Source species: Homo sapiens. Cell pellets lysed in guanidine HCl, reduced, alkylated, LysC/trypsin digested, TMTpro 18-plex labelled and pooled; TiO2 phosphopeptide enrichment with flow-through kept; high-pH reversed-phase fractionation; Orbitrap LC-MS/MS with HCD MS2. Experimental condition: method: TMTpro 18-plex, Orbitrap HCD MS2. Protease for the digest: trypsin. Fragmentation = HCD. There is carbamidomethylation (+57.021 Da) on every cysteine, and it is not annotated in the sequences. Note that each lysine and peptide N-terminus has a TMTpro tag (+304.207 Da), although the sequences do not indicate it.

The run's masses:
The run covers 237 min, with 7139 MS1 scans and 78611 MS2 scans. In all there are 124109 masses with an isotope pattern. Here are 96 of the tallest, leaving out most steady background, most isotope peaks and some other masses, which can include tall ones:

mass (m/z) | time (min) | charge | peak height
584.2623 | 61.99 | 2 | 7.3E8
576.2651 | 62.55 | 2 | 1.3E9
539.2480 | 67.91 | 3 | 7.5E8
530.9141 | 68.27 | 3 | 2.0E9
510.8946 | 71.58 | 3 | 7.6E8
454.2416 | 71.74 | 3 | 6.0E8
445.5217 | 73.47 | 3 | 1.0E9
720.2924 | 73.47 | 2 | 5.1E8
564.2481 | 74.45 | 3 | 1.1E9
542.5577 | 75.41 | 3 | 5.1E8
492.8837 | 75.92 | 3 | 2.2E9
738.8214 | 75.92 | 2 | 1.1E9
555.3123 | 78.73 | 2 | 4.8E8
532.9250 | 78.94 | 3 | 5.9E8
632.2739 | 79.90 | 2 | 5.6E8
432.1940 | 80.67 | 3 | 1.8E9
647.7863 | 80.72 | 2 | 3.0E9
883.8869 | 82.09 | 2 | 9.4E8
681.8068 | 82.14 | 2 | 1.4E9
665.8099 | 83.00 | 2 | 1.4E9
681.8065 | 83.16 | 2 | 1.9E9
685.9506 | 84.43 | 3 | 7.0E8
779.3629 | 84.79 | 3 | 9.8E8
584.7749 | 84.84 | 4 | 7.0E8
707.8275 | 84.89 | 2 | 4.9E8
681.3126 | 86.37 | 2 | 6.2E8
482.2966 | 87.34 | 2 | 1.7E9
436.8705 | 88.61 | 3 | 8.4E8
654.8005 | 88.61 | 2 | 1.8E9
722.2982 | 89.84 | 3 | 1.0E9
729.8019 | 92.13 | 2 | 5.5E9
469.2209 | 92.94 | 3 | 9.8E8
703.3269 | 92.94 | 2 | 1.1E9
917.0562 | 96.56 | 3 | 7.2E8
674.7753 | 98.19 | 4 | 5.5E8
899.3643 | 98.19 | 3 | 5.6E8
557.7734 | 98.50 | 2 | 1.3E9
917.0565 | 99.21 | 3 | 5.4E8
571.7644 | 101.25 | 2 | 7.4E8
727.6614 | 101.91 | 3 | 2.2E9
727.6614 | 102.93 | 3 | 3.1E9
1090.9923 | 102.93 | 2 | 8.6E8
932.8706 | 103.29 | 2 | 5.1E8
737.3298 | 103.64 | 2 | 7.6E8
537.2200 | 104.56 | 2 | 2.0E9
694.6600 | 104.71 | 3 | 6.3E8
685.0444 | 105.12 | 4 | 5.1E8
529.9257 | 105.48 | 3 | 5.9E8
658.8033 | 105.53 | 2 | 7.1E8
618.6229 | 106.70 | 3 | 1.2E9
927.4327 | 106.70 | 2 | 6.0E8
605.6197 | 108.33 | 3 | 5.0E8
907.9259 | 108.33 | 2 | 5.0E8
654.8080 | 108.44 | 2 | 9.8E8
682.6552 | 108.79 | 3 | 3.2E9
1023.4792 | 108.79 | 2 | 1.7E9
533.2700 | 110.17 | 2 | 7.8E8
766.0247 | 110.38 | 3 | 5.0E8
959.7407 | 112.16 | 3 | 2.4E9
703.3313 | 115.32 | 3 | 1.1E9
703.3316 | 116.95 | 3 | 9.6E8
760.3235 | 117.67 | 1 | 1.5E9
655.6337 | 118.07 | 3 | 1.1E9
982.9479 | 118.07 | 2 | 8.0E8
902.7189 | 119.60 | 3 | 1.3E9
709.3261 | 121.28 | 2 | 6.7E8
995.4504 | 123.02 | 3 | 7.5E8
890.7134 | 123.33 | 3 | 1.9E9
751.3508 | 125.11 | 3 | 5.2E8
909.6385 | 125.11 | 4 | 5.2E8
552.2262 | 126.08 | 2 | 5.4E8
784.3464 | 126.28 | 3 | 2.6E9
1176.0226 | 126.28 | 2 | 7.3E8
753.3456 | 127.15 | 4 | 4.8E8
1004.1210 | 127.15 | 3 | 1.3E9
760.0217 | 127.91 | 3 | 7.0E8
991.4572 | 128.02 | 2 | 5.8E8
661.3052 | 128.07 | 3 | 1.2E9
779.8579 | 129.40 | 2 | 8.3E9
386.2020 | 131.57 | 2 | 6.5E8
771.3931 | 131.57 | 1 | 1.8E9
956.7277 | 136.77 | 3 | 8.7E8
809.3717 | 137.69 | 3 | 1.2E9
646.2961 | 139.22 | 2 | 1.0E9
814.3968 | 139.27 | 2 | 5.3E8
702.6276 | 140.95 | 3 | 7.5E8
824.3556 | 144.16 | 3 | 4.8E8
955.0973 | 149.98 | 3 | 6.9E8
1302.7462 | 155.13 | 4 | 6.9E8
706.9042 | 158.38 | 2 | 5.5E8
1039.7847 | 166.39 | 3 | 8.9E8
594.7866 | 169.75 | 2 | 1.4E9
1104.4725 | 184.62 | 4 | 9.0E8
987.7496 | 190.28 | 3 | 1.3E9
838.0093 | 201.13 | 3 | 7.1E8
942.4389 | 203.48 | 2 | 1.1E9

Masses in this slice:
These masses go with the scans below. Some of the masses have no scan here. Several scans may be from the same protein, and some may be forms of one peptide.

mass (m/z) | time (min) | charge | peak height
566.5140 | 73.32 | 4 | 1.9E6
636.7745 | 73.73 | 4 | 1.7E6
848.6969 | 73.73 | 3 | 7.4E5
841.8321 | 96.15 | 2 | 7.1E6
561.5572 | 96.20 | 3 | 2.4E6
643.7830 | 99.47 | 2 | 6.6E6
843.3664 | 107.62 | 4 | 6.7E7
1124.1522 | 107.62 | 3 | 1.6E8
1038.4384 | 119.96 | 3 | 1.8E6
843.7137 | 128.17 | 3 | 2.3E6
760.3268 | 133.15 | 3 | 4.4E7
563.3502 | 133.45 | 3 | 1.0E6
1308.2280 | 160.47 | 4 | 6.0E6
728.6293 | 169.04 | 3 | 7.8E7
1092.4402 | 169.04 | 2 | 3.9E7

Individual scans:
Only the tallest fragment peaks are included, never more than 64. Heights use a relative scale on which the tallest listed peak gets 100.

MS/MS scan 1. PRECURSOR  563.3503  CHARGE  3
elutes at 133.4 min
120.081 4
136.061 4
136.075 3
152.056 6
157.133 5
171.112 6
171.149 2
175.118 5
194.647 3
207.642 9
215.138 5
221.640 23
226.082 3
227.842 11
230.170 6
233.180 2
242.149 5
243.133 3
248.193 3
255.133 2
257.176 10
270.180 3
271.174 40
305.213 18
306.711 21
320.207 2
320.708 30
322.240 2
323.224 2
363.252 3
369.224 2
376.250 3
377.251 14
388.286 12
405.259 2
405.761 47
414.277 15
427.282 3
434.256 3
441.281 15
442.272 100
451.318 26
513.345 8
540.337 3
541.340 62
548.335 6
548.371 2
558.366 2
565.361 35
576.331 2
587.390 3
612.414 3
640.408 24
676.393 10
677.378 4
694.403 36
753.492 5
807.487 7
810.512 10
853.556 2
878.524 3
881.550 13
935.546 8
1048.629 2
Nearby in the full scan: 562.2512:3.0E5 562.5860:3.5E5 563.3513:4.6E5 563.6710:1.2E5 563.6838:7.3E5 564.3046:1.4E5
Peaks accounted for:
ion	m/z
y1 +K	451.318
y2 +N	565.361
y3 +E	694.403
y4 +I	807.487
y5 +A	878.524
y6 +G	935.546
y7 +L	1048.629
b1 +H	442.272
b1^2+	221.640
b2 +V	541.340
b2^2+	271.174
b3 +V	640.408
b3^2+	320.708
b4 +L	753.492
b4^2+	377.251
b5 +G	810.512
b5^2+	405.761
b6 +A	881.550
b6^2+	441.281
y2-NH3	548.335
y3-H2O	676.393
y3-NH3	677.378
a1	414.277
a2	513.345
a3	612.414
a6	853.556
int LG	171.112
int IE-CO	215.138
int LGA	242.149
int IE	243.133
int VLG	270.180
whole tag	305.213
Top hit: HVVLGAIENK
Estimated probability: 99%

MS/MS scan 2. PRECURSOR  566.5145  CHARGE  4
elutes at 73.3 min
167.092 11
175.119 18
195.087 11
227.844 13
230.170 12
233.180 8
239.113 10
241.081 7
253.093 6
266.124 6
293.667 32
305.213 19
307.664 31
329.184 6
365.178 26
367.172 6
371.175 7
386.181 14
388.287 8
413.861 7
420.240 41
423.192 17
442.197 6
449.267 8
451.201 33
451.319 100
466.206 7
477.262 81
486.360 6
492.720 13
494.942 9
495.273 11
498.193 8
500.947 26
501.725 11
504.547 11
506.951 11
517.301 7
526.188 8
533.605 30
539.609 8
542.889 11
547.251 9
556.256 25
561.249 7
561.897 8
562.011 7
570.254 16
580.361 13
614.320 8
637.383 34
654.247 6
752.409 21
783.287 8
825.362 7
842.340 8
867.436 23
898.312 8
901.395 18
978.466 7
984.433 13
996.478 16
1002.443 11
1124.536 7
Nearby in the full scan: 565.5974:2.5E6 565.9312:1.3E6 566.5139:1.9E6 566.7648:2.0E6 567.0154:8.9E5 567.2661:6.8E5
Peaks accounted for:
ion	m/z
y1 +K	451.319
y2 +E	580.361
y3 +G	637.383
y4 +D	752.409
y5 +D	867.436
y6 +E	996.478
y7 +Q	1124.536
y12^2+	825.362
b1 +N(+0.98)	420.240
b2 +G	477.262
b3 +H	614.320
b3^2+	307.664
b4^2+ +D	365.178
b6 +GD	901.395
b6^2+	451.201
b7 +T	1002.443
b7^2+	501.725
b8^2+ +H	570.254
b9^3+ +Q	423.192
b10^3+ +E	466.206
b11^3+ +D	504.547
b12^3+ +D	542.889
b13^2+ +G	842.340
b13^3+	561.897
y6-H2O	978.466
b6-H2O^2+	442.197
b7-H2O	984.433
b7-H2O^2+	492.720
b8-H2O^2+	561.249
a2	449.267
prec-H2O^4+	562.011
int GH-CO	167.092
int GH	195.087
int TH	239.113
int HD	253.093
int HQ	266.124
int THQ	367.172
whole tag	305.213
Top hit: N(+0.98)GHDGDTHQEDDGEK
Estimated probability: 99%

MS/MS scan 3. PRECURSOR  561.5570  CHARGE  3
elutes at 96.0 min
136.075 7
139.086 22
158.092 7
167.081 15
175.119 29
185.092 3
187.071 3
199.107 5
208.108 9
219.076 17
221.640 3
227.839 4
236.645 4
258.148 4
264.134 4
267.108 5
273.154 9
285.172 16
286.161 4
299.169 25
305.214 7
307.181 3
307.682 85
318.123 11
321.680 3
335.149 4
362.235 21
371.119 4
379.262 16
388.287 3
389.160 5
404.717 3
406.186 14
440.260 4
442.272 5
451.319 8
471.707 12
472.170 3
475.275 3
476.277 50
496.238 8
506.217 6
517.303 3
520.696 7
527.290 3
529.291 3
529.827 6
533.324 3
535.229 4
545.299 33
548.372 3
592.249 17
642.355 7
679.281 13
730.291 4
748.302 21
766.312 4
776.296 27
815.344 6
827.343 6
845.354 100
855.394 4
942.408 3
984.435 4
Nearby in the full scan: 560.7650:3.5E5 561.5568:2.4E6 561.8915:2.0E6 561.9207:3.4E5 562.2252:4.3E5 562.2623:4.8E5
Peaks accounted for:
ion	m/z
y1 +R	175.119
y2 +C	335.149
y3 +A	406.186
y4 +E	535.229
y5 +G	592.249
y6 +S	679.281
y8^2+ +PS(+79.97)	472.170
y9^2+ +P	520.696
b1 +G	362.235
b2 +N	476.277
y1-NH3	158.092
y2-NH3	318.123
y3-NH3	389.160
y7-H3PO4	748.302
y8-H3PO4	845.354
y9-H3PO4	942.408
y9-H3PO4^2+	471.707
b3-H3PO4	545.299
b4-H3PO4	642.355
int GE	187.071
whole tag	305.214
Top hit: GNS(+79.97)PPS(+79.97)SGEACR
Estimated probability: 95%

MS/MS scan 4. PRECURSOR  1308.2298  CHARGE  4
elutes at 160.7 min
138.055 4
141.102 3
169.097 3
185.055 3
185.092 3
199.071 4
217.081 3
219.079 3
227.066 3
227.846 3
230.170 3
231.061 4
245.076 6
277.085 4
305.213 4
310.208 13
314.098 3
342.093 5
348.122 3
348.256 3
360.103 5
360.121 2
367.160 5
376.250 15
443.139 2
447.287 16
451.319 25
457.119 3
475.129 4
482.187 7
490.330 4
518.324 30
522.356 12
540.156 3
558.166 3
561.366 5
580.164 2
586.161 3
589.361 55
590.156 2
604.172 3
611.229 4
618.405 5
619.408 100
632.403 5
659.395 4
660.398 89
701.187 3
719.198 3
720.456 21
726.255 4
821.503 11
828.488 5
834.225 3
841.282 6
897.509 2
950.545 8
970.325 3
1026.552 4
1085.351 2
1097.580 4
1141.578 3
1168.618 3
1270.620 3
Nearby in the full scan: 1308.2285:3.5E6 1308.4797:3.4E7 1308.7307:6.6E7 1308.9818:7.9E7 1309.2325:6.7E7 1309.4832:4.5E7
Peaks accounted for: -
Top hit: unidentified

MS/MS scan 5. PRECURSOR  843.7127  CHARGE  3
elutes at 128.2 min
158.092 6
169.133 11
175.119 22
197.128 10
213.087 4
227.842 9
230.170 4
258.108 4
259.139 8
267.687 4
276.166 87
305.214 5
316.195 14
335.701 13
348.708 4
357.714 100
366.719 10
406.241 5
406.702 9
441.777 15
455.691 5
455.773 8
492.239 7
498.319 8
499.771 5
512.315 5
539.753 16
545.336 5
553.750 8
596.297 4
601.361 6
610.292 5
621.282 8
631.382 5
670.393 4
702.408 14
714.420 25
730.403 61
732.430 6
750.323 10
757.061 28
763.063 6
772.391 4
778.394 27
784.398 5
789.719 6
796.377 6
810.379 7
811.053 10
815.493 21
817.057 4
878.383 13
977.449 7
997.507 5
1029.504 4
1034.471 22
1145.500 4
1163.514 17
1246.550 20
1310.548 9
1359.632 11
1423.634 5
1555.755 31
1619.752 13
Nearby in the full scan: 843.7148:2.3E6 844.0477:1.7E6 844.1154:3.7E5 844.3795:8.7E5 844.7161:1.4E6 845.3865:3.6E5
Peaks accounted for:
ion	m/z
y1 +R	175.119
y2 +T	276.166
y4 +TD	492.239
y5 +E	621.282
y6 +E	750.323
y7 +Q	878.383
y8 +V	977.449
y9 +G	1034.471
y10 +E	1163.514
y11 +M(+15.99)	1310.548
y12 +I	1423.634
y14 +PV	1619.752
y14^2+	810.379
b4^2+	455.691
b6^2+ +PV	553.750
b7^2+ +I	610.292
y1-NH3	158.092
y2-NH3	259.139
y10-H2O	1145.500
y11-CH4SO	1246.550
y12-CH4SO	1359.632
y14-CH4SO	1555.755
b2-NH3	545.336
b3-H3PO4	631.382
b3-H3PO4^2+	316.195
b4-H3PO4^2+	406.702
prec-H3PO4^3+	811.053
whole tag	305.214
Top hit: RTS(+79.97)T(+79.97)PVIM(+15.99)EGVQEETDTR
Estimated probability: 80%
Alternatives: RT(+79.97)ST(+79.97)PVIM(+15.99)EGVQEETDTR (confidence 20%)
The peaks do not settle the modification site.

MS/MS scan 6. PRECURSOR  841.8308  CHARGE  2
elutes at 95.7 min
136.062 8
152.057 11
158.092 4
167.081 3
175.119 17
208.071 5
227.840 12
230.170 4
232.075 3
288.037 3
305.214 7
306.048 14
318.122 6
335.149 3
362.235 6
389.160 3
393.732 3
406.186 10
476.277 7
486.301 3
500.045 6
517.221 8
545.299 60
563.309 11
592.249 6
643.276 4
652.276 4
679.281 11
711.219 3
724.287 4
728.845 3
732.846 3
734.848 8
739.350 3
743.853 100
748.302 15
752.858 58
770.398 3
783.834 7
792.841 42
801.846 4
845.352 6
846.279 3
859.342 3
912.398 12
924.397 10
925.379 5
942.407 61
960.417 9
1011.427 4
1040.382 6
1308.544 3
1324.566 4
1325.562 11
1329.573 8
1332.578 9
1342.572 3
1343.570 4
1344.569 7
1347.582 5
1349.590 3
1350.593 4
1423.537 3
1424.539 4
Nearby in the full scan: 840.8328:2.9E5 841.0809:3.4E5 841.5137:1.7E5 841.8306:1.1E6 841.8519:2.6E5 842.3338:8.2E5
Same neutral mass as scan 3, at another charge and at about the same time. The peaks in common include that scan's b1, b2, y1, y2, y3, y5 and y6.
Peaks accounted for:
ion	m/z
y1 +R	175.119
y2 +C	335.149
y3 +A	406.186
y5 +GE	592.249
y6 +S	679.281
y7 +S(+79.97)	846.279
y9 +PP	1040.382
b1 +G	362.235
b2 +N	476.277
b3 +S(+79.97)	643.276
y1-NH3	158.092
y2-NH3	318.122
y3-NH3	389.160
y4-H2O	517.221
y7-H3PO4	748.302
y8-H3PO4	845.352
y9-H3PO4	942.407
b3-H3PO4	545.299
prec-H3PO4^2+	792.841
int AC	232.075
whole tag	305.214
Top hit: GNS(+79.97)PPS(+79.97)SGEACR
Estimated probability: 90%
Alternatives: GNS(+79.97)PPSS(+79.97)GEACR (confidence 5%)
The peaks do not settle the modification site.

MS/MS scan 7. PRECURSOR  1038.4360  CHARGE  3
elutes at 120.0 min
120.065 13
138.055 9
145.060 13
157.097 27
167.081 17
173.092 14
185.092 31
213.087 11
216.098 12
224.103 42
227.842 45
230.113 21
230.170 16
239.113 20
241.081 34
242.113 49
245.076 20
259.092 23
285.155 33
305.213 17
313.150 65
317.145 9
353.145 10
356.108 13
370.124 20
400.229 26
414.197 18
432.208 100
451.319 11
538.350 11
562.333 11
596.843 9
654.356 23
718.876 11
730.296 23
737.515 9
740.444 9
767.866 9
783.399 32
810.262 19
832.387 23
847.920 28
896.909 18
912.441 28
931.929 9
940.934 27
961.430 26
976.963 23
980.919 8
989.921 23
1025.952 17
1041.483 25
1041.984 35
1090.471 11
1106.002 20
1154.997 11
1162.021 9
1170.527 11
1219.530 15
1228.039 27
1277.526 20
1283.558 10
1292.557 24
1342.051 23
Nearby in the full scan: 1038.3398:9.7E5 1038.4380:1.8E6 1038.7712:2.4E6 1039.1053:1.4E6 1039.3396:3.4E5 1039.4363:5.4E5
Peaks accounted for:
ion	m/z
y1 +T	120.065
y5	432.208
b1 +K	737.515
b4^2+ +EQE	562.333
b7^2+ +S(+79.97)DE	767.866
b8^2+ +E	832.387
b9^2+ +E	896.909
b10^2+ +E	961.430
b11^2+ +E	1025.952
b12^2+ +E	1090.471
b13^2+ +E	1154.997
y2-H2O	173.092
y3-H2O	230.113
y4-H2O	317.145
y5-H2O	414.197
b5-H3PO4^2+	596.843
b6-H3PO4^2+	654.356
b7-H3PO4^2+	718.876
b8-H3PO4^2+	783.399
b9-H3PO4^2+	847.920
b10-H3PO4^2+	912.441
b11-H3PO4^2+	976.963
b12-H3PO4^2+	1041.483
b13-H3PO4^2+	1106.002
b14-H3PO4^2+	1170.527
b15-H3PO4^2+	1228.039
b16-H3PO4^2+	1292.557
int SG	145.060
int PS-CO	157.097
int PS-H2O	167.081
int PS	185.092
int SGA	216.098
int PSG-H2O	224.103
int EE-H2O	241.081
int PSG	242.113
int DE	245.076
int EE	259.092
int PSGA	313.150
whole tag	305.213
b12-H3PO4^2+ isotope	1041.984
Top hit: KEQES(+79.97)DEEEEEEEEDEPSGAT
Estimated probability: 99%

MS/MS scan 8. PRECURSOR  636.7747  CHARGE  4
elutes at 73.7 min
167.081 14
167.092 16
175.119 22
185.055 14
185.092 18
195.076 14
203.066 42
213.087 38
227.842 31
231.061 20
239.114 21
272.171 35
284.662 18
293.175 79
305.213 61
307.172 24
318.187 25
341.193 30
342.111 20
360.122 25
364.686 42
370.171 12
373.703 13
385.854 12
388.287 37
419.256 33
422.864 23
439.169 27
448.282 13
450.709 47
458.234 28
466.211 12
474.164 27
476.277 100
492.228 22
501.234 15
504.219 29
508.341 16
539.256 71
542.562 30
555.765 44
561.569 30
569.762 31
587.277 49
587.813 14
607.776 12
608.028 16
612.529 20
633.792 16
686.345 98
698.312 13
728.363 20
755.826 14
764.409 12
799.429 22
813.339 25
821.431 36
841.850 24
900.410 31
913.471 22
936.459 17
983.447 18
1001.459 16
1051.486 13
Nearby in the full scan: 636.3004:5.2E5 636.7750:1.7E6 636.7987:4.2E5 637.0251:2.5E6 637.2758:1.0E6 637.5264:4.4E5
Peaks accounted for:
ion	m/z
b1 +N	419.256
b2 +G	476.277
b3^2+ +H	307.172
b4 +D	728.363
b4^2+	364.686
b6 +GD	900.410
b6^2+	450.709
b7 +T	1001.459
b7^2+	501.234
b8^2+ +H	569.762
b9^2+ +Q	633.792
b9^3+	422.864
b10^2+ +E	698.312
b11^2+ +D	755.826
b11^3+	504.219
b12^2+ +D	813.339
b12^3+	542.562
b13^2+ +G	841.850
b13^3+	561.569
y2-H3PO4	203.066
y3-H3PO4^2+	318.187
y4-H3PO4	764.409
y5-H3PO4	821.431
y6-H3PO4	936.459
y7-H3PO4	1051.486
b7-H2O	983.447
b7-H2O^2+	492.228
a2	448.282
int DD	231.061
int TH	239.114
whole tag	305.213
Top hit: NGHDGDTHQEDDGEKS(+79.97)D
Estimated probability: 99%

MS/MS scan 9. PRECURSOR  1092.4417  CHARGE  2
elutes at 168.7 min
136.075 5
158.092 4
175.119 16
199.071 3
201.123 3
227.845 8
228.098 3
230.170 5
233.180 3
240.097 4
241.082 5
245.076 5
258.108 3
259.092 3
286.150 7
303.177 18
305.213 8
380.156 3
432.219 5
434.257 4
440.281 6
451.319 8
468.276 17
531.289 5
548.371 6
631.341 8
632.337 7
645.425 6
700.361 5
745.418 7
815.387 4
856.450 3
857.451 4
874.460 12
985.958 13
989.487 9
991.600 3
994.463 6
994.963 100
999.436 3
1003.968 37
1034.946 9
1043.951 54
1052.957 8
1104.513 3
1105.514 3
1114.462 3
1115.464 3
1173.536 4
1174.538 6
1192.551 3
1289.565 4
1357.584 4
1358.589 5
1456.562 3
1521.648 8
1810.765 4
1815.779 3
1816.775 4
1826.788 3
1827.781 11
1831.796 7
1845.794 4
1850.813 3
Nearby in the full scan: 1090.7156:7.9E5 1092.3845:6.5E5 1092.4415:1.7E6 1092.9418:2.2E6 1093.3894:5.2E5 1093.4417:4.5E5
Peaks accounted for:
ion	m/z
y1 +R	175.119
y2 +Q	303.177
y3 +E	432.219
y4 +V	531.289
y5 +T	632.337
y6 +L	745.418
y7 +E	874.460
y8 +D	989.487
y9 +D	1104.513
b1 +Y	468.276
b2 +Y	631.341
y1-NH3	158.092
y2-NH3	286.150
y7-H2O	856.450
y10-H3PO4	1173.536
b3-H3PO4	700.361
b4-H3PO4	815.387
a1	440.281
immonium Y	136.075
whole tag	305.213
y7-H2O isotope	857.451
y9 isotope	1105.514
y10-H3PO4 isotope	1174.538
Top hit: YYS(+79.97)DS(+79.97)DDELTVEQR
Estimated probability: 99%

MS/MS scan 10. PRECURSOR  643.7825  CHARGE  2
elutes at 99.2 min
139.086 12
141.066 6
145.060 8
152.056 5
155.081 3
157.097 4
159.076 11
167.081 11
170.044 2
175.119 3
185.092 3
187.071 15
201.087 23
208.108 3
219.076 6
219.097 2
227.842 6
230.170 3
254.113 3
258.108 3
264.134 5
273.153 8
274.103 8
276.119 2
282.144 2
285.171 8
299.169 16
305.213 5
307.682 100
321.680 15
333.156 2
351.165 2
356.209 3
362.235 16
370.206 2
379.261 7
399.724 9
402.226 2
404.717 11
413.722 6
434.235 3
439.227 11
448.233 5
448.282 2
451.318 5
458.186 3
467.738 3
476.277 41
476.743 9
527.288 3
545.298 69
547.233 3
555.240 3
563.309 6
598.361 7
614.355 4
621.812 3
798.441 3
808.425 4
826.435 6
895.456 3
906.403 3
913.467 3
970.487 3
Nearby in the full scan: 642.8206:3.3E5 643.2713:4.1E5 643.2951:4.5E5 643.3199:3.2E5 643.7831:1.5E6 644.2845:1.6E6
Peaks accounted for:
ion	m/z
y2 +EA	219.097
y3 +G	276.119
y6 +PSS	547.233
b1 +G	362.235
b2 +N	476.277
y2-H2O	201.087
y3-H2O	258.108
b3-H3PO4	545.298
b6-H3PO4	826.435
b6-H2O	906.403
b7-H3PO4	913.467
b8-H3PO4	970.487
a2	448.282
int PPS-H2O	264.134
int SGE	274.103
int PPS	282.144
int PSSGE	458.186
int PPSSGE	555.240
whole tag	305.213
Top hit: GNS(+79.97)PPSSGEA
Estimated probability: 99%

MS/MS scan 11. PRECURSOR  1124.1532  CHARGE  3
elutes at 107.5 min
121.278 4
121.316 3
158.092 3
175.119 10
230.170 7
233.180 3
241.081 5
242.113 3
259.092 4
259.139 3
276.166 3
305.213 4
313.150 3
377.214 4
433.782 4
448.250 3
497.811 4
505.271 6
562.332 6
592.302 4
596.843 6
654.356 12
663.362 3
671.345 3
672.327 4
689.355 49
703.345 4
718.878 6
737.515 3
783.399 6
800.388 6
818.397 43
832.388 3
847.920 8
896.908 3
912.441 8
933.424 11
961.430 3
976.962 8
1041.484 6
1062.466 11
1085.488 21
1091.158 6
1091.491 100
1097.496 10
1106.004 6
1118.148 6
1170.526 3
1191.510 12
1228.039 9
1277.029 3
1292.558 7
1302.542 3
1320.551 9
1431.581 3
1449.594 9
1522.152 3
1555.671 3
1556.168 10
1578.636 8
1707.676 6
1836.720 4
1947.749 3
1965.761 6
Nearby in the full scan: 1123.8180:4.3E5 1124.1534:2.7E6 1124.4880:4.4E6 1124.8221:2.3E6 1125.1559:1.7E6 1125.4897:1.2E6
Compared with scan 7, the neutral mass is about 257.15 Da heavier. Shared peaks include that scan's b1, b4^2+, b8^2+, b9^2+ and b10^2+. Shifted by that mass: that scan's y1 to 377.214 (y3 here), y5 to 689.355 (y7 here).
Peaks accounted for:
ion	m/z
y1 +R	175.119
y2 +T	276.166
y3 +T	377.214
y4 +A	448.250
y5 +G	505.271
y6 +S	592.302
y7 +P	689.355
y8 +E	818.397
y9 +D	933.424
y10 +E	1062.466
y11 +E	1191.510
y12 +E	1320.551
y13 +E	1449.594
y14 +E	1578.636
y15 +E	1707.676
y16 +E	1836.720
y17 +E	1965.761
b1 +K	737.515
b2^2+ +E	433.782
b3^2+ +Q	497.811
b4^2+ +E	562.332
b6^2+ +S(+79.97)D	703.345
b8^2+ +EE	832.388
b9^2+ +E	896.908
b10^2+ +E	961.430
b15^2+	1277.029
y1-NH3	158.092
y2-NH3	259.139
y7-H2O	671.345
y7-NH3	672.327
y8-H2O	800.388
y12-H2O	1302.542
y13-H2O	1431.581
y17-H2O	1947.749
b5-H3PO4^2+	596.843
b6-H3PO4^2+	654.356
b7-H3PO4^2+	718.878
b8-H3PO4^2+	783.399
b9-H3PO4^2+	847.920
b10-H3PO4^2+	912.441
b11-H3PO4^2+	976.962
b12-H3PO4^2+	1041.484
b13-H3PO4^2+	1106.004
b14-H3PO4^2+	1170.526
b15-H3PO4^2+	1228.039
b16-H3PO4^2+	1292.558
prec-H3PO4^3+	1091.491
prec-H2O^3+	1118.148
int EE-H2O	241.081
int PSG	242.113
int EE	259.092
int PSGA	313.150
whole tag	305.213
Top hit: KEQES(+79.97)DEEEEEEEEDEPSGATTR
Estimated probability: 99%

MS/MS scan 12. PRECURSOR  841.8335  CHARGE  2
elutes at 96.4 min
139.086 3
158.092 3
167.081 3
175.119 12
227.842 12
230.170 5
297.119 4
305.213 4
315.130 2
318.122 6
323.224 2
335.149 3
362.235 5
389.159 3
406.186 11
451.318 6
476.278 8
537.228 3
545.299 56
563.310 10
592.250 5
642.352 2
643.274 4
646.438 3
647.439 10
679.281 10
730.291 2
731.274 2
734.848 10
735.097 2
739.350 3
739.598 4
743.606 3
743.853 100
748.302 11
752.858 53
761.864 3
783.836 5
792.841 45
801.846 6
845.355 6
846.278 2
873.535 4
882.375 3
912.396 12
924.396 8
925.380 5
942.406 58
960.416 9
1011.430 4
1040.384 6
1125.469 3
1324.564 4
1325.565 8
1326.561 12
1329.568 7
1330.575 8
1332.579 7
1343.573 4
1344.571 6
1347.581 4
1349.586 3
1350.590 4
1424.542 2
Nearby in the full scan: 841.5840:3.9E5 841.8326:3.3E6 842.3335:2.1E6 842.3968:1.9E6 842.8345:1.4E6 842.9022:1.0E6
Same neutral mass as scan 3, at another charge and at about the same time. The peaks in common include scan 3's b1, b2, y1, y2, y3, y5 and y6.
Peaks accounted for:
ion	m/z
y1 +R	175.119
y2 +C	335.149
y3 +A	406.186
y5 +GE	592.250
y6 +S	679.281
y7 +S(+79.97)	846.278
y9 +PP	1040.384
b1 +G	362.235
b2 +N	476.278
b3 +S(+79.97)	643.274
y1-NH3	158.092
y2-NH3	318.122
y3-NH3	389.159
y7-H3PO4	748.302
y8-H3PO4	845.355
y9-H3PO4	942.406
b3-H3PO4	545.299
b4-H3PO4	642.352
prec-H3PO4^2+	792.841
whole tag	305.213
Top hit: GNS(+79.97)PPS(+79.97)SGEACR
Estimated probability: 95%

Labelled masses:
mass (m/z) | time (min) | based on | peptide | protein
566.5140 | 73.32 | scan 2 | N(+0.98)GHDGDTHQEDDGEK | TLE5
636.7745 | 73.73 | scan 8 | NGHDGDTHQEDDGEKS(+79.97)D | TLE5
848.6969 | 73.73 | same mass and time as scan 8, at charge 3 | NGHDGDTHQEDDGEKS(+79.97)D | TLE5
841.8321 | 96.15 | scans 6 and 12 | GNS(+79.97)PPS(+79.97)SGEACR | NAA10
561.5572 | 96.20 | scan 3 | GNS(+79.97)PPS(+79.97)SGEACR | NAA10
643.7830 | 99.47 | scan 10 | GNS(+79.97)PPSSGEA | NAA10
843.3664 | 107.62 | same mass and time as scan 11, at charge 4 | KEQES(+79.97)DEEEEEEEEDEPSGATTR | BOD1L1
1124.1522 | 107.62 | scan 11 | KEQES(+79.97)DEEEEEEEEDEPSGATTR | BOD1L1
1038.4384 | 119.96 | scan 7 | KEQES(+79.97)DEEEEEEEEDEPSGAT | BOD1L1
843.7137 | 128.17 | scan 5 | RTS(+79.97)T(+79.97)PVIM(+15.99)EGVQEETDTR (site uncertain) | BOD1L1
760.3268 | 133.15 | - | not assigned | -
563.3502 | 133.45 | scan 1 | HVVLGAIENK | NAA10
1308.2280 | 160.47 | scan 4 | not assigned | -
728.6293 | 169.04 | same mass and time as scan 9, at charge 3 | YYS(+79.97)DS(+79.97)DDELTVEQR | BOD1L1
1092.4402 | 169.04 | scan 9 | YYS(+79.97)DS(+79.97)DDELTVEQR | BOD1L1

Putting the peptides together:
- Scans 1, 3, 6, 10 and 12: 3 peptides of N-alpha-acetyltransferase 10 (NAA10, P41227). These scans cover residues 170-179 and 184-195 of its 235 residues.
- Scans 2 and 8: 2 peptides of TLE family member 5 (TLE5, Q08117). These scans cover residues 181-197 of its 197 residues.
- Scans 5, 7, 9 and 11: 4 peptides of Biorientation of chromosomes in cell division protein 1-like 1 (BOD1L1, Q8NFC6). These scans cover residues 480-493, 657-674 and 2982-3004 of its 3051 residues.